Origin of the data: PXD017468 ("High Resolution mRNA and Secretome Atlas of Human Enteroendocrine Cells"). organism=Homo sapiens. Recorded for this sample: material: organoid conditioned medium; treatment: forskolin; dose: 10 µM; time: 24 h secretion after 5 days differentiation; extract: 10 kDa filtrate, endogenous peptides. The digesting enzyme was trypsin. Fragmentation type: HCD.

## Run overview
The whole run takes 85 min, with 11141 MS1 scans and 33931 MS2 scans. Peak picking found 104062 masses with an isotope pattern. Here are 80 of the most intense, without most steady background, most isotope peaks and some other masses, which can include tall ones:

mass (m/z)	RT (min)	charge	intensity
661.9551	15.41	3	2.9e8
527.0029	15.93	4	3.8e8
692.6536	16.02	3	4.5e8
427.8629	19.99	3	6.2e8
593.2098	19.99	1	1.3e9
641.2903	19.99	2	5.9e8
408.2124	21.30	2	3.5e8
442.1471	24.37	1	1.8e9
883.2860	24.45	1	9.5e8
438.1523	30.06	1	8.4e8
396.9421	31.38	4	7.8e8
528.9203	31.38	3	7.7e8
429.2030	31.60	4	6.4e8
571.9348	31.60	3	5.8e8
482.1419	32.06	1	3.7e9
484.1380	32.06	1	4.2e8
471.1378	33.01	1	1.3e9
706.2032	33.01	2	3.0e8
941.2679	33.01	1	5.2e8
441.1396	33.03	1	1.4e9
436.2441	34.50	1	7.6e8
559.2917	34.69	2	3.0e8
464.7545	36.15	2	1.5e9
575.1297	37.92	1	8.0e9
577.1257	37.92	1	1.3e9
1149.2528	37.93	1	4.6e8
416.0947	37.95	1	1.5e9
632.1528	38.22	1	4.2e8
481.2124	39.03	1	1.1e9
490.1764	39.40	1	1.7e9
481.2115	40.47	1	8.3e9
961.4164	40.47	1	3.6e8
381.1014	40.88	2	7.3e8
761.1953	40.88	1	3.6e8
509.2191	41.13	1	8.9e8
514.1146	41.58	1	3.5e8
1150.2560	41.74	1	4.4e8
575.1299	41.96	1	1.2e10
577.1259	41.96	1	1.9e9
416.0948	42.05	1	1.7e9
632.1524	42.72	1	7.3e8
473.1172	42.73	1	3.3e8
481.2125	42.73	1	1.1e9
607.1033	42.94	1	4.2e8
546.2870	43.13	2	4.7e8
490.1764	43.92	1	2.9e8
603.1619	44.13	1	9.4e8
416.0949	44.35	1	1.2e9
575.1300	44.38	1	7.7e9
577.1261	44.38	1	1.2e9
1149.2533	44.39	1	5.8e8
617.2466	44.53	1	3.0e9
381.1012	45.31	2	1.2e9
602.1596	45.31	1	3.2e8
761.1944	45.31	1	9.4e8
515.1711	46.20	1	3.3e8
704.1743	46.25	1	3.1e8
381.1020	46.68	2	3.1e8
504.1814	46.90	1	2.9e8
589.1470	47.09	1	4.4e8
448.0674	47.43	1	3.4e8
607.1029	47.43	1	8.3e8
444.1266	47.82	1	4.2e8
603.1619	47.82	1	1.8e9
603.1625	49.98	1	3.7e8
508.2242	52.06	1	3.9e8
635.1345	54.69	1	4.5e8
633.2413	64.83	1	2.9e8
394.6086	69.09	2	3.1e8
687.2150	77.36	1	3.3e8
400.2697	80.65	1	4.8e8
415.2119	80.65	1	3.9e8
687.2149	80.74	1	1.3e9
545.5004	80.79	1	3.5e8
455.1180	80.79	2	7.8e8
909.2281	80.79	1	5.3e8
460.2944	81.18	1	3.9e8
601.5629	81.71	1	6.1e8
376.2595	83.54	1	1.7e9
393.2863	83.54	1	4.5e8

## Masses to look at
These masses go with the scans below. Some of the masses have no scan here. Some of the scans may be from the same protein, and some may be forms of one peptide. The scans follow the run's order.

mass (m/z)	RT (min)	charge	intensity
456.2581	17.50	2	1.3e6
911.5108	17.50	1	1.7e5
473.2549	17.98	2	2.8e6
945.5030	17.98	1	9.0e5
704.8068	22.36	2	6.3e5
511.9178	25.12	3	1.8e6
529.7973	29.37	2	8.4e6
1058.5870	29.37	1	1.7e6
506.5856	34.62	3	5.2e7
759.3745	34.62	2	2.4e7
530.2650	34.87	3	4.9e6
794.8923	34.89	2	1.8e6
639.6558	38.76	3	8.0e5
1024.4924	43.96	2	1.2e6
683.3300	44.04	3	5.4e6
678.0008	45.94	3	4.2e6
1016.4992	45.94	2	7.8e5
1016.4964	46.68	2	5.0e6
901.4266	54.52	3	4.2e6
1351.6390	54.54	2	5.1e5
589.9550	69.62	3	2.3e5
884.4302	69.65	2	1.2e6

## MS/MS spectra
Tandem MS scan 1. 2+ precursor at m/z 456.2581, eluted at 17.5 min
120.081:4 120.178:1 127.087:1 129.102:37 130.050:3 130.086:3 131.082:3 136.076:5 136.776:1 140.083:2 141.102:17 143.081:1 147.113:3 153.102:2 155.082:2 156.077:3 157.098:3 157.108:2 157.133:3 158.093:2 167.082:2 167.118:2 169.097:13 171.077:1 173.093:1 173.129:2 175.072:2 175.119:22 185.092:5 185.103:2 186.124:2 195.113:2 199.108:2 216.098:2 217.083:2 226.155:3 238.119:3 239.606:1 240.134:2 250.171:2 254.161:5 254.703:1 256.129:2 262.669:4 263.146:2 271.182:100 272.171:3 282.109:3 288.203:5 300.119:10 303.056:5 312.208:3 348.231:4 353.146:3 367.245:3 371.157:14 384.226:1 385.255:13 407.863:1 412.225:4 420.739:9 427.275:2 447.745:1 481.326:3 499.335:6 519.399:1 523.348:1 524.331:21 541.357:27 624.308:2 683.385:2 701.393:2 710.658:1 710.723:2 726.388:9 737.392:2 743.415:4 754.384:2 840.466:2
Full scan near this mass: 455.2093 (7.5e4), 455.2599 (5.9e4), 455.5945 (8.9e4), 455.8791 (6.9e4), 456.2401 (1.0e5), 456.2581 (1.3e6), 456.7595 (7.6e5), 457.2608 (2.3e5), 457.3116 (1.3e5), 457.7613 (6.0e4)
Identified fragments: 175.119 y1 +R | 288.203 y2 +L | 541.357 y4 +PR | 271.182 y4(2+) | 743.415 y6 +SD | 840.466 y7 +P | 420.739 y7(2+) | 169.097 b2 +AP | 256.129 b3 +S | 371.157 b4 +D | 624.308 b6 +PR | 737.392 b7 +L | 157.108 y1-18 | 158.093 y1-17 | 427.275 y3-17 | 523.348 y4-18 | 524.331 y4-17 | 262.669 y4-17(2+) | 726.388 y6-17 | 412.225 y7-17(2+) | 238.119 b3-18 | 353.146 b4-18 | 141.102 a2 | 447.745 parent-17(2+) | 157.098 int. PS-28 | 167.082 int. PS-18 | 185.092 int. PS | 254.161 int. PR | 282.109 int. PSD-18 | 300.119 int. PSD | 367.245 int. PRL
Peptide matches:
#1 APSDPRLR, probability 0.98
Protein: Somatostatin (SST, P61278)

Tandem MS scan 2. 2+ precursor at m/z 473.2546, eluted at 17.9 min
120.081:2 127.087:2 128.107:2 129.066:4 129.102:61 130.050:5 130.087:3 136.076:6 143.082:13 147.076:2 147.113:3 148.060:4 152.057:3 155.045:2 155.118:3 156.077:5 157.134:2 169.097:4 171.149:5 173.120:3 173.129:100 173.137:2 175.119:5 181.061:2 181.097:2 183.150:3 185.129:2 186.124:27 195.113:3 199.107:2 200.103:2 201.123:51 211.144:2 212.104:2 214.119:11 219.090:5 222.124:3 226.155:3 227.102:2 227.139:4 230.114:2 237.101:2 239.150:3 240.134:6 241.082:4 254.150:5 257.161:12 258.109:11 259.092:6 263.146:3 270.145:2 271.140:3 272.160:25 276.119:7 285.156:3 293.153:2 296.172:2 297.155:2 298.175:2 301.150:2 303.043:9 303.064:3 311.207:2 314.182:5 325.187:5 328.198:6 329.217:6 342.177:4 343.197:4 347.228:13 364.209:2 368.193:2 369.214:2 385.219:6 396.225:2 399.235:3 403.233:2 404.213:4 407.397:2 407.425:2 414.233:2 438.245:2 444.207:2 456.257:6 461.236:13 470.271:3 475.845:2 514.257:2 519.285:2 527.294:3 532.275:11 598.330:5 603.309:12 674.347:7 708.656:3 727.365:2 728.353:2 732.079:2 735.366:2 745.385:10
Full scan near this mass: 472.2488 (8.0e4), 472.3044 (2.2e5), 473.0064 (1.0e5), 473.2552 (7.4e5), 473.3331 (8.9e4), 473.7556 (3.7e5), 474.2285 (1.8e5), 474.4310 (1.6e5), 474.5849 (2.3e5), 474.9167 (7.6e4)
Identified fragments: 148.060 y1 +E | 276.119 y2 +Q | 404.213 y3 +K | 461.236 y4 +G | 532.275 y5 +A | 603.309 y6 +A | 674.347 y7 +A | 745.385 y8 +A | 201.123 b2 +SL | 272.160 b3 +A | 343.197 b4 +A | 414.233 b5 +A | 130.050 y1-18 | 258.109 y2-18 | 259.092 y2-17 | 444.207 y4-17 | 514.257 y5-18 | 293.153 y6-18(2+) | 728.353 y8-17 | 254.150 b3-18 | 325.187 b4-18 | 396.225 b5-18 | 173.129 a2 | 129.066 int. AG | 143.082 int. AA | 157.134 int. LA-28 | 185.129 int. LA | 186.124 int. GK | 200.103 int. AAG | 214.119 int. AAA | 257.161 int. KQ | 271.140 int. AAAG | 285.156 int. AAAA | 314.182 int. GKQ | 328.198 int. AAGK | 385.219 int. AGKQ
Peptide matches:
#1 SLAAAAGKQE, probability 0.99
Protein: Somatostatin (SST, P61278)

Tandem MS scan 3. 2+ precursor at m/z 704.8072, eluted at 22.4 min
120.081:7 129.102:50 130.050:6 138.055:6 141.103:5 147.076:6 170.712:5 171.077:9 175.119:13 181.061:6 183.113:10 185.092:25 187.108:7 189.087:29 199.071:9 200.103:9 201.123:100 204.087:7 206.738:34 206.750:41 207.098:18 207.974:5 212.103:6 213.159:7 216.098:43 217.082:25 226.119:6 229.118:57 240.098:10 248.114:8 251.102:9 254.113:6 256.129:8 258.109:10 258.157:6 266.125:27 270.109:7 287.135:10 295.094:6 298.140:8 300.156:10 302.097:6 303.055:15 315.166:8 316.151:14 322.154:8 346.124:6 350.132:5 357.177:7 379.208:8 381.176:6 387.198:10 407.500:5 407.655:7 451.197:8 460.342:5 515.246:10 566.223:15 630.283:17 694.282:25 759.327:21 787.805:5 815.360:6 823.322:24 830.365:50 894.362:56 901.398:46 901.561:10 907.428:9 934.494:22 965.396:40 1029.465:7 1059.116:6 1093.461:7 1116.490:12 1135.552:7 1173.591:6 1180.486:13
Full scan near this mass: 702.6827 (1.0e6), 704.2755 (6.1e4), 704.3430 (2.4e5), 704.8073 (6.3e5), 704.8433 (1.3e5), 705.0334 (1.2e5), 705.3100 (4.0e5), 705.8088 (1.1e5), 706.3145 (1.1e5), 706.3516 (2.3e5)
Identified fragments: 175.119 y1 +R | 322.154 y2 +M(ox) | 451.197 y3 +E | 566.223 y4 +D | 694.282 y5 +Q | 823.322 y6 +E | 894.362 y7 +A | 965.396 y8 +A | 1093.461 y9 +Q | 1180.486 y10 +S | 229.118 b2 +DL | 316.151 b3 +S | 515.246 b5 +QA | 258.157 y2-64 | 387.198 y3-64 | 630.283 y5-64 | 759.327 y6-64 | 830.365 y7-64 | 901.398 y8-64 | 1029.465 y9-64 | 1116.490 y10-64 | 298.140 b3-18 | 201.123 a2 | 287.135 int. SQA
Peptide matches:
#1 DLSQAAEQDEM(ox)R, probability 0.99
Protein: Somatostatin (SST, P61278)

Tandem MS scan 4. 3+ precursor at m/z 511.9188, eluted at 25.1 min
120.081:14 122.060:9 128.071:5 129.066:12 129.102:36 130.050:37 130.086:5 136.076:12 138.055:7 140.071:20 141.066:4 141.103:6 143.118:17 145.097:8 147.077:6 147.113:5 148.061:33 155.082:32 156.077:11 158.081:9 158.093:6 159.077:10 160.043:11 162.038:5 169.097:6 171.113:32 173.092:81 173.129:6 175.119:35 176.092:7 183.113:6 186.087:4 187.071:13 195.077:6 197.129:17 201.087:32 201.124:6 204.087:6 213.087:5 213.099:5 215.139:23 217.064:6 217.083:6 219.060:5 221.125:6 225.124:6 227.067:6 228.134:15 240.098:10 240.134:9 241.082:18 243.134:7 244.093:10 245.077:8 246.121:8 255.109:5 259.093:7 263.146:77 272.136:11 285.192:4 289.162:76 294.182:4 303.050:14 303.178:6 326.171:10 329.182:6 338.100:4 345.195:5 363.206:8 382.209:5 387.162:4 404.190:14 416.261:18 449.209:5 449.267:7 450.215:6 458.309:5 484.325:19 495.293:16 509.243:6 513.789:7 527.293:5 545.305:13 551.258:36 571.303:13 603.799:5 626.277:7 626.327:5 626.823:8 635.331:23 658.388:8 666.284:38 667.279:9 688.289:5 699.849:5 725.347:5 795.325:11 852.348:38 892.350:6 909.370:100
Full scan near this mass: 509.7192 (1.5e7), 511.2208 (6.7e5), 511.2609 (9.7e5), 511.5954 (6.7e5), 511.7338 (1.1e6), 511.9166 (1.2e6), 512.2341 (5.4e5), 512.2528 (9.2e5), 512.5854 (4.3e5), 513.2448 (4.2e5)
Identified fragments: 175.119 y1 +R | 303.178 y2 +Q | 416.261 y3 +L | 545.305 y4 +E | 658.388 y5 +L | 201.087 b2 +AE | 158.093 y1-17 | 527.293 y4-18 | 173.092 a2
Peptide matches:
#1 AEQDEM(ox)RLELQR, probability 0.80
Protein: Somatostatin (SST, P61278), if the peptide is right

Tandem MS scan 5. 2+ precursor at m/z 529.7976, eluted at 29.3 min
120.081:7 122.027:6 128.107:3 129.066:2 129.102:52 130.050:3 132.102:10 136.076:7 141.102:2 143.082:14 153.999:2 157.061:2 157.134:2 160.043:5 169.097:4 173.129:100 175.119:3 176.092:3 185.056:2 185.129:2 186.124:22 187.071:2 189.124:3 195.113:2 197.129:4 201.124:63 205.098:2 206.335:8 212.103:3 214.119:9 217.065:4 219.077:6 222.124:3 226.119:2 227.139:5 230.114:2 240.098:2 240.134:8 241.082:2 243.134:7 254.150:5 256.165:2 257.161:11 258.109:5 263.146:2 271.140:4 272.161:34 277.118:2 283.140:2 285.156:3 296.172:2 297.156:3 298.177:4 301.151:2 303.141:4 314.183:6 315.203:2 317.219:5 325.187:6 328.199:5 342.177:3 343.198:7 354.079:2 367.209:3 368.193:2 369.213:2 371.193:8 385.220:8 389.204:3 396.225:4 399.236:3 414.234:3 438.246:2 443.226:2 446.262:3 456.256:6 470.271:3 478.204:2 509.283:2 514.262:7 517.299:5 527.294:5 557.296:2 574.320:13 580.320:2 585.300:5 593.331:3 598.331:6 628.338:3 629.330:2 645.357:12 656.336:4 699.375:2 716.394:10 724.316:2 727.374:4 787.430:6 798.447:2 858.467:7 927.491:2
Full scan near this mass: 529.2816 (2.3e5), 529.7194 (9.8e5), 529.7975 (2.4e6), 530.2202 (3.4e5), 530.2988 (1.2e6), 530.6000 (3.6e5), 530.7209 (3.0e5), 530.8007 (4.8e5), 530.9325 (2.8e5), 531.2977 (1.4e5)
Compared with scan 2, the neutral mass is about 113.09 Da heavier. The peaks in common include that scan's b2, b3, b4 and b5. Moved by the same mass: that scan's y2 to 389.204 (y3 here), y3 to 517.299 (y4 here), y4 to 574.320 (y5 here), y5 to 645.357 (y6 here), y6 to 716.394 (y7 here).
Identified fragments: 132.102 y1 +L | 389.204 y3 +QE | 517.299 y4 +K | 574.320 y5 +G | 645.357 y6 +A | 716.394 y7 +A | 787.430 y8 +A | 858.467 y9 +A | 201.124 b2 +SL | 272.161 b3 +A | 343.198 b4 +A | 414.234 b5 +A | 798.447 b9 | 927.491 b10 +E | 243.134 y2-18 | 371.193 y3-18 | 557.296 y5-17 | 254.150 b3-18 | 325.187 b4-18 | 396.225 b5-18 | 173.129 a2 | 315.203 a4 | 129.066 int. AG | 143.082 int. AA | 157.134 int. LA-28 | 185.129 int. LA | 186.124 int. GK | 214.119 int. AAA | 230.114 int. QE-28 | 240.098 int. QE-18 | 256.165 int. LAA | 257.161 int. KQ | 258.109 int. QE | 271.140 int. AAAG | 285.156 int. AAAA | 314.183 int. GKQ | 328.199 int. AAGK | 385.220 int. AGKQ | 443.226 int. GKQE
Peptide matches:
#1 SLAAAAGKQEL, probability 0.99
Protein: Somatostatin (SST, P61278)

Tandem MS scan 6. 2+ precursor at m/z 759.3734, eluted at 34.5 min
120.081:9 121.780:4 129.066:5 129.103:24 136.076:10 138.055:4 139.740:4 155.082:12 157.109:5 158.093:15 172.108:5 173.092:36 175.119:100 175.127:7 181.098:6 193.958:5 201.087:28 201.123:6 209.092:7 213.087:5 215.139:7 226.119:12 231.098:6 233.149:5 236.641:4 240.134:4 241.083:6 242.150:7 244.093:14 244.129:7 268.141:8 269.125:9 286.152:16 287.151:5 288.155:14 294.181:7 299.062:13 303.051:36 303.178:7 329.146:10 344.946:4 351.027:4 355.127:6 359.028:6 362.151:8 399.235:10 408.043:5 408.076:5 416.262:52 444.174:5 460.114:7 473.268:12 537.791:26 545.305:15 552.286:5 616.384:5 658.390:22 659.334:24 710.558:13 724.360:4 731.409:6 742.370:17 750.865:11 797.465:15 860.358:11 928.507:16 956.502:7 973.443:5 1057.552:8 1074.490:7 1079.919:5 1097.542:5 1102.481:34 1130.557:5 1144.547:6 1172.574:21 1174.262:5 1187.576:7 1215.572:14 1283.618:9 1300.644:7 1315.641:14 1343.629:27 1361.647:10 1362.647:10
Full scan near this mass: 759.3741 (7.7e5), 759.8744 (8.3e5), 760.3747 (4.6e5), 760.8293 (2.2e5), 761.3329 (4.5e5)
Identified fragments: 175.119 y1 +R | 303.178 y2 +Q | 416.262 y3 +L | 545.305 y4 +E | 658.390 y5 +L | 473.268 y7(2+) +MR | 537.791 y8(2+) +E | 659.334 y10(2+) +QD | 201.087 b2 +AE | 329.146 b3 +Q | 444.174 b4 +D | 860.358 b7 +EMR | 973.443 b8 +L | 1102.481 b9 +E | 1215.572 b10 +L | 1343.629 b11 +Q | 157.109 y1-18 | 158.093 y1-17 | 286.152 y2-17 | 399.235 y3-17 | 797.465 y6-17 | 928.507 y7-17 | 1057.552 y8-17 | 1172.574 y9-17 | 1300.644 y10-17 | 173.092 a2 | 1074.490 a9 | 1187.576 a10 | 1315.641 a11 | 750.865 parent-17(2+) | 242.150 int. LQ | 244.093 int. QD
Peptide matches:
#1 AEQDEMRLELQR, probability 0.99
Protein: Somatostatin (SST, P61278)

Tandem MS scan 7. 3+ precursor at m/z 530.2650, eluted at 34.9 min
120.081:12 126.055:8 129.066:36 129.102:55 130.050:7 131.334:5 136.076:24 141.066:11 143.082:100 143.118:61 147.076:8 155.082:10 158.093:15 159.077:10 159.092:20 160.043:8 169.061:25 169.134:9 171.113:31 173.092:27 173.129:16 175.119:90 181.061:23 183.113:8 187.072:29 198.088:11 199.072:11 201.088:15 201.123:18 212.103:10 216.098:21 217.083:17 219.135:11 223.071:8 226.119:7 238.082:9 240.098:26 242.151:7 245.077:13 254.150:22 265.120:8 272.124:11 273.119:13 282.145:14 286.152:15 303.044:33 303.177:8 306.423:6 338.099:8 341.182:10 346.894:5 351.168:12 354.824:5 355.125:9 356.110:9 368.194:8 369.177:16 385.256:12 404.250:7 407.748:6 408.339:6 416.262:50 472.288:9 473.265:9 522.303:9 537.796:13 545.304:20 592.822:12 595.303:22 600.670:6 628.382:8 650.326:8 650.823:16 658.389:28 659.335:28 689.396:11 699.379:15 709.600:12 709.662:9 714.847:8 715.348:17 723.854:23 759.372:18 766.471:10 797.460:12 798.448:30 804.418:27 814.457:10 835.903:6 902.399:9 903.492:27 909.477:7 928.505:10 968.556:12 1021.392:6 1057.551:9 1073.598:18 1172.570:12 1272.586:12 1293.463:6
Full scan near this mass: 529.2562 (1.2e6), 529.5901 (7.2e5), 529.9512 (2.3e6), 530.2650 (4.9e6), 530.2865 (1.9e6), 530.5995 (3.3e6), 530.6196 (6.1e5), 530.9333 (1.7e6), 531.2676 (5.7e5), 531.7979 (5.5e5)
Relative to scan 6, the neutral mass is about 71.04 Da heavier. Recurring here: scan 6's y1, y2, y3, y4, y5, y7(2+) and y10(2+). Shifted by that mass: scan 6's b2 to 272.124 (b3 here).
Identified fragments: 175.119 y1 +R | 303.177 y2 +Q | 416.262 y3 +L | 545.304 y4 +E | 658.389 y5 +L | 407.748 y6(2+) +R | 473.265 y7(2+) +M | 595.303 y9(2+) +DE | 659.335 y10(2+) +Q | 723.854 y11(2+) +E | 759.372 y12(2+) +A | 143.082 b2 +AA | 272.124 b3 +E | 158.093 y1-17 | 286.152 y2-17 | 797.460 y6-17 | 928.505 y7-17 | 1057.551 y8-17 | 1172.570 y9-17 | 650.326 y10-18(2+) | 650.823 y10-17(2+) | 714.847 y11-18(2+)
Peptide matches:
#1 AAEQDEMRLELQR, probability 0.99
Protein: Somatostatin (SST, P61278)

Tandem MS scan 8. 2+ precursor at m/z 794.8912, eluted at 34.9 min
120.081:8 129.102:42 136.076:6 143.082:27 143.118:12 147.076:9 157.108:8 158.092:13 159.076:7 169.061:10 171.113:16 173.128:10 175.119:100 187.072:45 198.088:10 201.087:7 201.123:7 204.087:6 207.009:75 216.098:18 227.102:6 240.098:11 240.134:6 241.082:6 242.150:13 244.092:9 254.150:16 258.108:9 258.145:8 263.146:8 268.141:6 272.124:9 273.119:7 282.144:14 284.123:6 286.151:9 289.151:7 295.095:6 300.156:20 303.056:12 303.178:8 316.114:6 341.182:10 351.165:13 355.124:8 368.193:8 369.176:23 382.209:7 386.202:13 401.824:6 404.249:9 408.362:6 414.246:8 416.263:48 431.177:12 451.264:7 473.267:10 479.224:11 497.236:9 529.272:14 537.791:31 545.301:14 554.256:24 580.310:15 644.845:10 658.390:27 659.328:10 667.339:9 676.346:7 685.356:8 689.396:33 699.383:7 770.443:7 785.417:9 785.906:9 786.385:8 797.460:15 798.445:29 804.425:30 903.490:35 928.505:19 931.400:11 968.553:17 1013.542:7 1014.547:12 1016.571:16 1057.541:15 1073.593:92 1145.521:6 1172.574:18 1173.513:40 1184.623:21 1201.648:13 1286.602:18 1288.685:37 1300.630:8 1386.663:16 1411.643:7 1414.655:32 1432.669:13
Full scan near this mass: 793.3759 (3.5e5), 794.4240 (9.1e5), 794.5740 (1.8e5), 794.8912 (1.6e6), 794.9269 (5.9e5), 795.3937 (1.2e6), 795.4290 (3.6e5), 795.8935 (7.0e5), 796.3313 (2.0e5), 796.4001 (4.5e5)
Same neutral mass as scan 7, in a different charge state and at about the same time. Shared peaks include that scan's b3, y1, y2, y3, y4, y5, y7(2+) and y10(2+).
Identified fragments: 175.119 y1 +R | 303.178 y2 +Q | 416.263 y3 +L | 545.301 y4 +E | 658.390 y5 +L | 473.267 y7(2+) +MR | 537.791 y8(2+) +E | 659.328 y10(2+) +QD | 143.082 b2 +AA | 272.124 b3 +E | 931.400 b8 | 1173.513 b10 +LE | 1286.602 b11 +L | 1414.655 b12 +Q | 157.108 y1-18 | 158.092 y1-17 | 286.151 y2-17 | 797.460 y6-17 | 928.505 y7-17 | 1057.541 y8-17 | 529.272 y8-17(2+) | 1172.574 y9-17 | 1300.630 y10-17 | 1145.521 a10 | 1386.663 a12 | 786.385 parent-17(2+)
Peptide matches:
#1 AAEQDEMRLELQR, probability 0.99
Protein: Somatostatin (SST, P61278)

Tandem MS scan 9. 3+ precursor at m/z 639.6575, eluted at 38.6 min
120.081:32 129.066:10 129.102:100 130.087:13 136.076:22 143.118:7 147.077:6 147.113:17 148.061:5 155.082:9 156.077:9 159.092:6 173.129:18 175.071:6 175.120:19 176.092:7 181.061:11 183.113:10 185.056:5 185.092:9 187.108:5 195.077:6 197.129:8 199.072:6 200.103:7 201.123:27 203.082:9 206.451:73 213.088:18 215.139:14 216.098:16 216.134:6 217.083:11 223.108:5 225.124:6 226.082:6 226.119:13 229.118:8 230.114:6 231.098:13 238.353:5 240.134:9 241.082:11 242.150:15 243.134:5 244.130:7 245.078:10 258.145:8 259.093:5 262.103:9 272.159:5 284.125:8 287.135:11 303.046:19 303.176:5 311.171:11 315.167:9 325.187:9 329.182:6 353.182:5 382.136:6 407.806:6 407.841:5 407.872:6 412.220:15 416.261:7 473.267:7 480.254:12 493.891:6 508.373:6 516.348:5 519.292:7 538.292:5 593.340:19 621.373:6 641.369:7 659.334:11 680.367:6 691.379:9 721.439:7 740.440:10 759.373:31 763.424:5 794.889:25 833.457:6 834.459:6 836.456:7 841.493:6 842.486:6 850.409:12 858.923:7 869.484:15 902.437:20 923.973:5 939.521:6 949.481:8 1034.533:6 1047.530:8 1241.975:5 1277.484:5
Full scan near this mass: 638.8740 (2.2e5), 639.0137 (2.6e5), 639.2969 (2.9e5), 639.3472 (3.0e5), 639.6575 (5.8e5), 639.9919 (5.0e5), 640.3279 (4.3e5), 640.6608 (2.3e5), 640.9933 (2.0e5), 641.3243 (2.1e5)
Against scan 7, this peptide measures about 328.18 Da heavier. The peaks in common include scan 7's y1, y2, y3, y7(2+), y10(2+) and y12(2+).
Identified fragments: 175.120 y1 +R | 303.176 y2 +Q | 416.261 y3 +L | 473.267 y7(2+) | 659.334 y10(2+) +QDE | 759.373 y12(2+) +AE | 794.889 y13(2+) +A | 858.923 y14(2+) +Q | 902.437 y15(2+) +S | 201.123 b2 +LS | 329.182 b3 +Q | 641.369 y5-17 | 850.409 y14-17(2+) | 183.113 b2-18 | 311.171 b3-18 | 173.129 a2 | 287.135 int. SQA
Peptide matches:
#1 LSQAAEQDEMRLELQR, probability 0.99
Protein: Somatostatin (SST, P61278)

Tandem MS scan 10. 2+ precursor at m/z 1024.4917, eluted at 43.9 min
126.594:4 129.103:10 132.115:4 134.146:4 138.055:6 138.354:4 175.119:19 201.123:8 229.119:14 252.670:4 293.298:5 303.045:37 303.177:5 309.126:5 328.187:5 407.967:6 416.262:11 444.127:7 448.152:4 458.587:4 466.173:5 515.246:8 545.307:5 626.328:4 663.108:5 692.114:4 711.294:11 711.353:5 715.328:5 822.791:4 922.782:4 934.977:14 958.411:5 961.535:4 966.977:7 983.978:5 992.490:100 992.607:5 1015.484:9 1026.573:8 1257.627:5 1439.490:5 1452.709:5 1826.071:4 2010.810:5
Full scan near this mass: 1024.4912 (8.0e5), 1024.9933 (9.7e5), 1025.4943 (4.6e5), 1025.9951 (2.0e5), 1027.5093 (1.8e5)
Relative to scan 3, this peptide measures about 639.37 Da heavier. The peaks in common include that scan's b2, b5 and y1. Shifted by that mass: that scan's y2 to 961.535 (y7 here).
Identified fragments: 175.119 y1 +R | 303.177 y2 +Q | 416.262 y3 +L | 545.307 y4 +E | 961.535 y7 +M(ox)RL | 966.977 y16(2+) | 229.119 b2 +DL | 515.246 b5 +SQA | 715.328 b7 +AE | 958.411 b9 +QD | 1026.573 y8-64 | 934.977 y16-64(2+) | 201.123 a2 | 992.490 parent-64(2+) | 1015.484 parent-18(2+)
Peptide matches:
#1 DLSQAAEQDEM(ox)RLELQR, probability 0.99
Protein: Somatostatin (SST, P61278)

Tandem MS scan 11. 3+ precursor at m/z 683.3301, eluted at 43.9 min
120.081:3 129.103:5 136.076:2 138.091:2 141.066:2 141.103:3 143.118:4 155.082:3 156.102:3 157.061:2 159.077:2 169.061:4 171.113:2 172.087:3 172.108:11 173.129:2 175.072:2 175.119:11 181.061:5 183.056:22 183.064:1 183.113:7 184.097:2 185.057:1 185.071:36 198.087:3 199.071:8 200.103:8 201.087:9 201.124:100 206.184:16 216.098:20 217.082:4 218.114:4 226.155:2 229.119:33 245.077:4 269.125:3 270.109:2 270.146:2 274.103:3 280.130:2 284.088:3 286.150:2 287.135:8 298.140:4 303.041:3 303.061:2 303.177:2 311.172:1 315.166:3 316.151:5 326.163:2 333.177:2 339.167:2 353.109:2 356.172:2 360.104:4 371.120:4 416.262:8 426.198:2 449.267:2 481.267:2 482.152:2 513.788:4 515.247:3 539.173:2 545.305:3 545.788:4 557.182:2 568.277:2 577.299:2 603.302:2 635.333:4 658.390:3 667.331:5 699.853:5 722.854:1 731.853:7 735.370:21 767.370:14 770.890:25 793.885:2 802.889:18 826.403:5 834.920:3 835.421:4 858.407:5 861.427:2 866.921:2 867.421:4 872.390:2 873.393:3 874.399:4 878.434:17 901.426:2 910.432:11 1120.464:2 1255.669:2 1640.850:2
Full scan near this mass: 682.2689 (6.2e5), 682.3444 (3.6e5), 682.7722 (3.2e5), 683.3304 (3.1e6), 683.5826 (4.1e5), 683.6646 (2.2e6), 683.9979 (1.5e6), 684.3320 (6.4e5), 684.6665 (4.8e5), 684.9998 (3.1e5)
The same neutral mass as scan 10, at another charge and at about the same time. Shared peaks include that scan's b2, b5, y1, y2, y3 and y4.
Identified fragments: 175.119 y1 +R | 303.177 y2 +Q | 416.262 y3 +L | 545.305 y4 +E | 658.390 y5 +L | 481.267 y7(2+) +M(ox)R | 545.788 y8(2+) +E | 603.302 y9(2+) +D | 667.331 y10(2+) +Q | 731.853 y11(2+) +E | 767.370 y12(2+) +A | 802.889 y13(2+) +A | 866.921 y14(2+) +Q | 910.432 y15(2+) +S | 229.119 b2 +DL | 316.151 b3 +S | 515.247 b5 +QA | 286.150 y2-17 | 449.267 y7-64(2+) | 513.788 y8-64(2+) | 635.333 y10-64(2+) | 699.853 y11-64(2+) | 722.854 y11-18(2+) | 735.370 y12-64(2+) | 770.890 y13-64(2+) | 793.885 y13-18(2+) | 834.920 y14-64(2+) | 858.407 y14-17(2+) | 878.434 y15-64(2+) | 901.426 y15-18(2+) | 298.140 b3-18 | 426.198 b4-18 | 568.277 b6-18 | 201.124 a2 | 172.108 int. QA-28 | 198.087 int. SQ-18 | 200.103 int. QA | 201.087 int. AE | 216.098 int. SQ | 217.082 int. DE-28 | 245.077 int. DE | 269.125 int. SQA-18 | 287.135 int. SQA | 835.421 y14-64(2+)+i | 867.421 y14(2+)+i
Peptide matches:
#1 DLSQAAEQDEM(ox)RLELQR, probability 0.99
Protein: Somatostatin (SST, P61278)

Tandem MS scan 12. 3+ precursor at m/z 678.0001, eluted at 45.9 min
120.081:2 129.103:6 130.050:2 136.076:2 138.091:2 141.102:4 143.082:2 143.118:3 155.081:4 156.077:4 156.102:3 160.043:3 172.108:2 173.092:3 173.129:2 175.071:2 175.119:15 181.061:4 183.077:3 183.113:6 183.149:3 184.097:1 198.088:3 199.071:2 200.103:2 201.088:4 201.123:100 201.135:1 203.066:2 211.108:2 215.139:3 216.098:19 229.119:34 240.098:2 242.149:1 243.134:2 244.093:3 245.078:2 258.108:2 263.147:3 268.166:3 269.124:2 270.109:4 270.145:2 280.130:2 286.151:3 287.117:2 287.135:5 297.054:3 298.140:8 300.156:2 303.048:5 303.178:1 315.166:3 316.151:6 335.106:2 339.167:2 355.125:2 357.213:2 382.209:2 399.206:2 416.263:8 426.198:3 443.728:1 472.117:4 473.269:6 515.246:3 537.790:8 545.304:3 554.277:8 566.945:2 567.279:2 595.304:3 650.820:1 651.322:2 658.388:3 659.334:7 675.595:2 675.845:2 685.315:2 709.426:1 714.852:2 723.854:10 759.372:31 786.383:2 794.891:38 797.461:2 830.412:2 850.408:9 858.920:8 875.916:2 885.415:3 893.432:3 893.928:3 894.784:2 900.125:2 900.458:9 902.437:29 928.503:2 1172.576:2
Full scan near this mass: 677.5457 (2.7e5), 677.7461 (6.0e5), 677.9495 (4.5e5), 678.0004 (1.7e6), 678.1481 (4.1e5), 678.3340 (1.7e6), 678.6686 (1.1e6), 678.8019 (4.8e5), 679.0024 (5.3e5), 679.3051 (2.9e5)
Against scan 11, the neutral mass is about 15.99 Da lighter. The peaks in common include scan 11's b2, b3, b5, y1, y2, y3, y4 and y5. Shifted by that mass, divided by the ion's charge: scan 11's y7(2+) to 473.269, y8(2+) to 537.790, y9(2+) to 595.304, y10(2+) to 659.334, y11(2+) to 723.854.
Identified fragments: 175.119 y1 +R | 303.178 y2 +Q | 416.263 y3 +L | 545.304 y4 +E | 658.388 y5 +L | 473.269 y7(2+) +MR | 537.790 y8(2+) +E | 595.304 y9(2+) +D | 659.334 y10(2+) +Q | 723.854 y11(2+) +E | 759.372 y12(2+) +A | 794.891 y13(2+) +A | 858.920 y14(2+) +Q | 902.437 y15(2+) +S | 229.119 b2 +DL | 316.151 b3 +S | 515.246 b5 +QA | 286.151 y2-17 | 797.461 y6-17 | 928.503 y7-17 | 1172.576 y9-17 | 650.820 y10-17(2+) | 714.852 y11-18(2+) | 786.383 y13-17(2+) | 850.408 y14-17(2+) | 893.432 y15-18(2+) | 893.928 y15-17(2+) | 211.108 b2-18 | 298.140 b3-18 | 426.198 b4-18 | 201.123 a2 | 143.082 int. AA | 172.108 int. QA-28 | 173.092 int. AE-28 | 183.077 int. AE-18 | 198.088 int. SQ-18 | 200.103 int. QA | 201.088 int. AE | 215.139 int. LE-28 | 216.098 int. SQ | 240.098 int. EQ-18 | 242.149 int. LQ | 243.134 int. LE | 244.093 int. QD | 245.078 int. DE | 258.108 int. EQ | 269.124 int. SQA-18 | 287.135 int. SQA | 651.322 y10-17(2+)+i
Peptide matches:
#1 DLSQAAEQDEMRLELQR, probability 0.99
Protein: Somatostatin (SST, P61278)

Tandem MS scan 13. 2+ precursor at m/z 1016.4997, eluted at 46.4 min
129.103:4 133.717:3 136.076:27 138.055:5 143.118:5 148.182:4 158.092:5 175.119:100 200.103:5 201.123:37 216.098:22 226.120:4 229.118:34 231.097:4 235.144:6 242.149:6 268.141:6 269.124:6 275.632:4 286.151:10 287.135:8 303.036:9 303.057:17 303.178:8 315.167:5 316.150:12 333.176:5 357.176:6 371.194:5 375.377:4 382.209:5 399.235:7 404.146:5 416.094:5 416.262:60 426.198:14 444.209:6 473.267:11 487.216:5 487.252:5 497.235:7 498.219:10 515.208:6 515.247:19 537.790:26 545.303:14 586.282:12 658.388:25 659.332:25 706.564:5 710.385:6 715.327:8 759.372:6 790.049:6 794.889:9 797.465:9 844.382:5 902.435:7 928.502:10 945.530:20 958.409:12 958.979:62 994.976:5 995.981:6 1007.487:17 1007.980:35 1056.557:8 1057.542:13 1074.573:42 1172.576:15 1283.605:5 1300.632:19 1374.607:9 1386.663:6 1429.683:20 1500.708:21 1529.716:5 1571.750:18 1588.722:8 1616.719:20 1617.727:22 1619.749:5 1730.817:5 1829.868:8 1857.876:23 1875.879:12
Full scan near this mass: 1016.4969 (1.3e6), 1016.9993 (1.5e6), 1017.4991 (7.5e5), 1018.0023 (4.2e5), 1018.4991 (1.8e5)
Same neutral mass as scan 12, at another charge. Recurring here: that scan's y3, y4, y5, y8(2+), y10(2+), y12(2+), y13(2+) and y15(2+).
Identified fragments: 175.119 y1 +R | 303.178 y2 +Q | 416.262 y3 +L | 545.303 y4 +E | 658.388 y5 +L | 945.530 y7 +MR | 1074.573 y8 +E | 537.790 y8(2+) | 659.332 y10(2+) +QD | 759.372 y12(2+) +AE | 794.889 y13(2+) +A | 902.435 y15(2+) +SQ | 958.979 y16(2+) +L | 229.118 b2 +DL | 316.150 b3 +S | 444.209 b4 +Q | 515.247 b5 +A | 586.282 b6 +A | 715.327 b7 +E | 958.409 b9 +QD | 1374.607 b12 +EMR | 1616.719 b14 +LE | 1857.876 b16 +LQ | 158.092 y1-17 | 286.151 y2-17 | 399.235 y3-17 | 797.465 y6-17 | 928.502 y7-17 | 1056.557 y8-18 | 1057.542 y8-17 | 1172.576 y9-17 | 1300.632 y10-17 | 1429.683 y11-17 | 1500.708 y12-17 | 1571.750 y13-17 | 426.198 b4-18 | 497.235 b5-18 | 498.219 b5-17 | 201.123 a2 | 487.252 a5 | 1588.722 a14 | 1829.868 a16 | 1007.487 parent-18(2+) | 1007.980 parent-17(2+) | 200.103 int. QA | 216.098 int. SQ | 242.149 int. LQ | 269.124 int. SQA-18 | 287.135 int. SQA | 371.194 int. ELQ | 1617.727 b14+i
Peptide matches:
#1 DLSQAAEQDEMRLELQR, probability 0.99
Protein: Somatostatin (SST, P61278)

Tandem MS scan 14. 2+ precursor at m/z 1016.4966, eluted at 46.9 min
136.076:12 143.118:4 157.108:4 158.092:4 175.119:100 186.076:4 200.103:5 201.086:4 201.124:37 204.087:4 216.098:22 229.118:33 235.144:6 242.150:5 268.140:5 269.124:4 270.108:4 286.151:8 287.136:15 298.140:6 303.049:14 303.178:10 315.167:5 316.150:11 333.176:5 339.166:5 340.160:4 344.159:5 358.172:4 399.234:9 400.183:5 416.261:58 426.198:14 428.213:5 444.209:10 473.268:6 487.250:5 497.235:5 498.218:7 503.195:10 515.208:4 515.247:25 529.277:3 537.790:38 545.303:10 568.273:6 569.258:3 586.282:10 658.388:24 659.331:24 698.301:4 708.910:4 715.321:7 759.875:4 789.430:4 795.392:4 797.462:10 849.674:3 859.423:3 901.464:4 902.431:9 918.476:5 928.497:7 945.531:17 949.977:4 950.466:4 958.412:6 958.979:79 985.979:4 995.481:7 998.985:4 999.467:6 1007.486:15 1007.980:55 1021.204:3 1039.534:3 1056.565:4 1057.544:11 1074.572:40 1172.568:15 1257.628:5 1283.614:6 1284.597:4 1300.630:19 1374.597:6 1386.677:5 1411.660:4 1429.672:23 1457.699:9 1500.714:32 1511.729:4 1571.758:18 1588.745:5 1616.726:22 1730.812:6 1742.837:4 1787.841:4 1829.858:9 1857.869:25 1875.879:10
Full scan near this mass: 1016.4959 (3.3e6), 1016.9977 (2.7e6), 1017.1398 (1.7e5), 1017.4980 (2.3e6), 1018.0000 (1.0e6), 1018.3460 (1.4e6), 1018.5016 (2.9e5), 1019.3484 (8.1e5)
Same neutral mass as scan 12, at another charge. Recurring here: scan 12's y1, y2, y3, y4, y5, y8(2+), y10(2+) and y15(2+).
Identified fragments: 175.119 y1 +R | 303.178 y2 +Q | 416.261 y3 +L | 545.303 y4 +E | 658.388 y5 +L | 945.531 y7 +MR | 1074.572 y8 +E | 537.790 y8(2+) | 659.331 y10(2+) +QD | 902.431 y15(2+) | 958.979 y16(2+) +L | 229.118 b2 +DL | 316.150 b3 +S | 444.209 b4 +Q | 515.247 b5 +A | 586.282 b6 +A | 715.321 b7 +E | 958.412 b9 +QD | 1374.597 b12 +EMR | 1616.726 b14 +LE | 1857.869 b16 +LQ | 157.108 y1-18 | 158.092 y1-17 | 286.151 y2-17 | 399.234 y3-17 | 797.462 y6-17 | 928.497 y7-17 | 1056.565 y8-18 | 1057.544 y8-17 | 529.277 y8-17(2+) | 1172.568 y9-17 | 1300.630 y10-17 | 1429.672 y11-17 | 1500.714 y12-17 | 1571.758 y13-17 | 949.977 y16-18(2+) | 950.466 y16-17(2+) | 298.140 b3-18 | 426.198 b4-18 | 497.235 b5-18 | 498.218 b5-17 | 568.273 b6-18 | 569.258 b6-17 | 698.301 b7-17 | 201.124 a2 | 487.250 a5 | 1829.858 a16 | 1007.486 parent-18(2+) | 1007.980 parent-17(2+) | 200.103 int. QA | 201.086 int. AE | 216.098 int. SQ | 242.150 int. LQ | 269.124 int. SQA-18 | 287.136 int. SQA | 358.172 int. SQAA | 400.183 int. QAAE
Peptide matches:
#1 DLSQAAEQDEMRLELQR, probability 0.99
Protein: Somatostatin (SST, P61278)

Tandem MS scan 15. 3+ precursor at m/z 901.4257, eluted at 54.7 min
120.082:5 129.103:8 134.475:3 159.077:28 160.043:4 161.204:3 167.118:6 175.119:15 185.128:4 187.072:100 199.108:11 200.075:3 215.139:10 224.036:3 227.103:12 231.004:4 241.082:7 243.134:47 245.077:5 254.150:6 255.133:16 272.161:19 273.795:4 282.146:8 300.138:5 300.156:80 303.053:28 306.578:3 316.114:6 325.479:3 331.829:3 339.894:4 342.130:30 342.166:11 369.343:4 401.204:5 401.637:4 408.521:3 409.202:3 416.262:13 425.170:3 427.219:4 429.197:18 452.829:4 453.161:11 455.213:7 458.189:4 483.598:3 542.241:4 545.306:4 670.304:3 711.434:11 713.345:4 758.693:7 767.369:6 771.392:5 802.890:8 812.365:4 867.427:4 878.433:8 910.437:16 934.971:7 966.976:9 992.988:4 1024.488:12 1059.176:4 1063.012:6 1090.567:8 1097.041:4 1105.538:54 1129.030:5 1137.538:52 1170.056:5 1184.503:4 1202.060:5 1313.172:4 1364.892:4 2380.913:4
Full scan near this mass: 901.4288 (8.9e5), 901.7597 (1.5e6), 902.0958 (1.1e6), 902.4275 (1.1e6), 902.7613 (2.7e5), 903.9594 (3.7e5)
Relative to scan 10, the neutral mass is about 654.29 Da heavier. Recurring here: scan 10's y1, y3, y4 and y16(2+).
Identified fragments: 175.119 y1 +R | 416.262 y3 +LQ | 545.306 y4 +E | 1090.567 y8 | 767.369 y12(2+) | 802.890 y13(2+) +A | 910.437 y15(2+) +SQ | 966.976 y16(2+) +L | 1024.488 y17(2+) +D | 1137.538 y19(2+) +PE | 1202.060 y20(2+) +E | 187.072 b2 +DA | 300.156 b3 +L | 429.197 b4 +E | 878.433 y15-64(2+) | 934.971 y16-64(2+) | 1105.538 y19-64(2+) | 1129.030 y19-17(2+) | 1170.056 y20-64(2+) | 282.146 b3-18 | 159.077 a2 | 272.161 a3 | 401.204 a4 | 185.128 int. AL | 199.108 int. EP-28 | 215.139 int. LE-28 | 227.103 int. EP | 243.134 int. LE | 245.077 int. ED | 342.130 int. PED | 455.213 int. PEDL | 670.304 int. PEDLSQ
Peptide matches:
#1 DALEPEDLSQAAEQDEM(ox)RLELQR, probability 0.99
Protein: Somatostatin (SST, P61278)

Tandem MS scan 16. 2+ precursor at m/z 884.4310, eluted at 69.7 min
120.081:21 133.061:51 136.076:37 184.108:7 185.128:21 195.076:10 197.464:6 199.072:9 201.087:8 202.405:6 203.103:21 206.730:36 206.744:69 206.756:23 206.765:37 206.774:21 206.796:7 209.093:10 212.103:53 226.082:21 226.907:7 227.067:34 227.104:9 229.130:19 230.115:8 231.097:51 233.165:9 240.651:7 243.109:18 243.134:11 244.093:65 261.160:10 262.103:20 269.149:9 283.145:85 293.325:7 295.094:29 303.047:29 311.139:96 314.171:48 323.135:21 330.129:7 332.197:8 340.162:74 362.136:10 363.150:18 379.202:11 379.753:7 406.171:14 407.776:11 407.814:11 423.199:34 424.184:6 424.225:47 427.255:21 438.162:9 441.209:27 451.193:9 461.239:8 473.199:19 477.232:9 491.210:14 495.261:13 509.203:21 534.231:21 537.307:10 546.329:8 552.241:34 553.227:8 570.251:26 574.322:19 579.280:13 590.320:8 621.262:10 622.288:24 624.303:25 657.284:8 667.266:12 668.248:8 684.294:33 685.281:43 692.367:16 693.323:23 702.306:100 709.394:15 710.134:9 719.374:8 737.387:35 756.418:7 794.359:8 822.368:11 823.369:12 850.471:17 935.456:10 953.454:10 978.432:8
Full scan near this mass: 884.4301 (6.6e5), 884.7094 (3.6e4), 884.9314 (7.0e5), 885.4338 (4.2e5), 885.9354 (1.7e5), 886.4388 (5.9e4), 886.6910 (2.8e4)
Identified fragments: 133.061 y1 +N | 262.103 y2 +E | 363.150 y3 +T | 491.210 y4 +Q | 702.306 y6 +PN | 311.139 b2 +YF | 424.225 b3 +L | 495.261 b4 +A | 624.303 b5 +E | 737.387 b6 +L | 850.471 b7 +L | 244.093 y2-18 | 473.199 y4-18 | 684.294 y6-18 | 685.281 y6-17 | 719.374 b6-18 | 283.145 a2 | 709.394 a6 | 314.171 int. LAE | 332.197 int. FLA | 340.162 int. PNQ | 427.255 int. LAEL | 441.209 int. PNQT | 461.239 int. FLAE | 570.251 int. PNQTE | 120.081 immonium F | 136.076 immonium Y
Peptide matches:
#1 YFLAELLSEPNQTEN, probability 0.99
Protein: Somatostatin (SST, P61278)

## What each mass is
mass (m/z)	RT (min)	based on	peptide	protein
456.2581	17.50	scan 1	APSDPRLR	SST
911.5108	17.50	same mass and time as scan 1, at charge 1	APSDPRLR	SST
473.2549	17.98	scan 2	SLAAAAGKQE	SST
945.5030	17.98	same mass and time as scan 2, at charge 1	SLAAAAGKQE	SST
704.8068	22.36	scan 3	DLSQAAEQDEM(ox)R	SST
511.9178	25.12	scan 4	AEQDEM(ox)RLELQR (uncertain)	SST, if the peptide is right
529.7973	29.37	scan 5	SLAAAAGKQEL	SST
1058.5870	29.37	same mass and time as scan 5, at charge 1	SLAAAAGKQEL	SST
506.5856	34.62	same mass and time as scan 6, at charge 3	AEQDEMRLELQR	SST
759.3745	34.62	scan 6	AEQDEMRLELQR	SST
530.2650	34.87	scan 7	AAEQDEMRLELQR	SST
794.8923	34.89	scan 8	AAEQDEMRLELQR	SST
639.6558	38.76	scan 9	LSQAAEQDEMRLELQR	SST
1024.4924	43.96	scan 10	DLSQAAEQDEM(ox)RLELQR	SST
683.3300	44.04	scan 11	DLSQAAEQDEM(ox)RLELQR	SST
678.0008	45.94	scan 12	DLSQAAEQDEMRLELQR	SST
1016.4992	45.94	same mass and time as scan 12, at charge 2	DLSQAAEQDEMRLELQR	SST
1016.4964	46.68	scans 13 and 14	DLSQAAEQDEMRLELQR	SST
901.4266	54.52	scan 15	DALEPEDLSQAAEQDEM(ox)RLELQR	SST
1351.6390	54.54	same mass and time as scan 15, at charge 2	DALEPEDLSQAAEQDEM(ox)RLELQR	SST
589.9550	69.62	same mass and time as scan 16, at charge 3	YFLAELLSEPNQTEN	SST
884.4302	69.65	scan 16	YFLAELLSEPNQTEN	SST

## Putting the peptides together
- Scans 1, 2, 3, 5, 6, 7, 8, 9, 10, 11, 12, 13, 14, 15 and 16: 10 peptides of Somatostatin (SST, P61278). These scans cover residues 25-32, 38-48 and 51-88 of its 116 residues. Scan 4 may belong here too.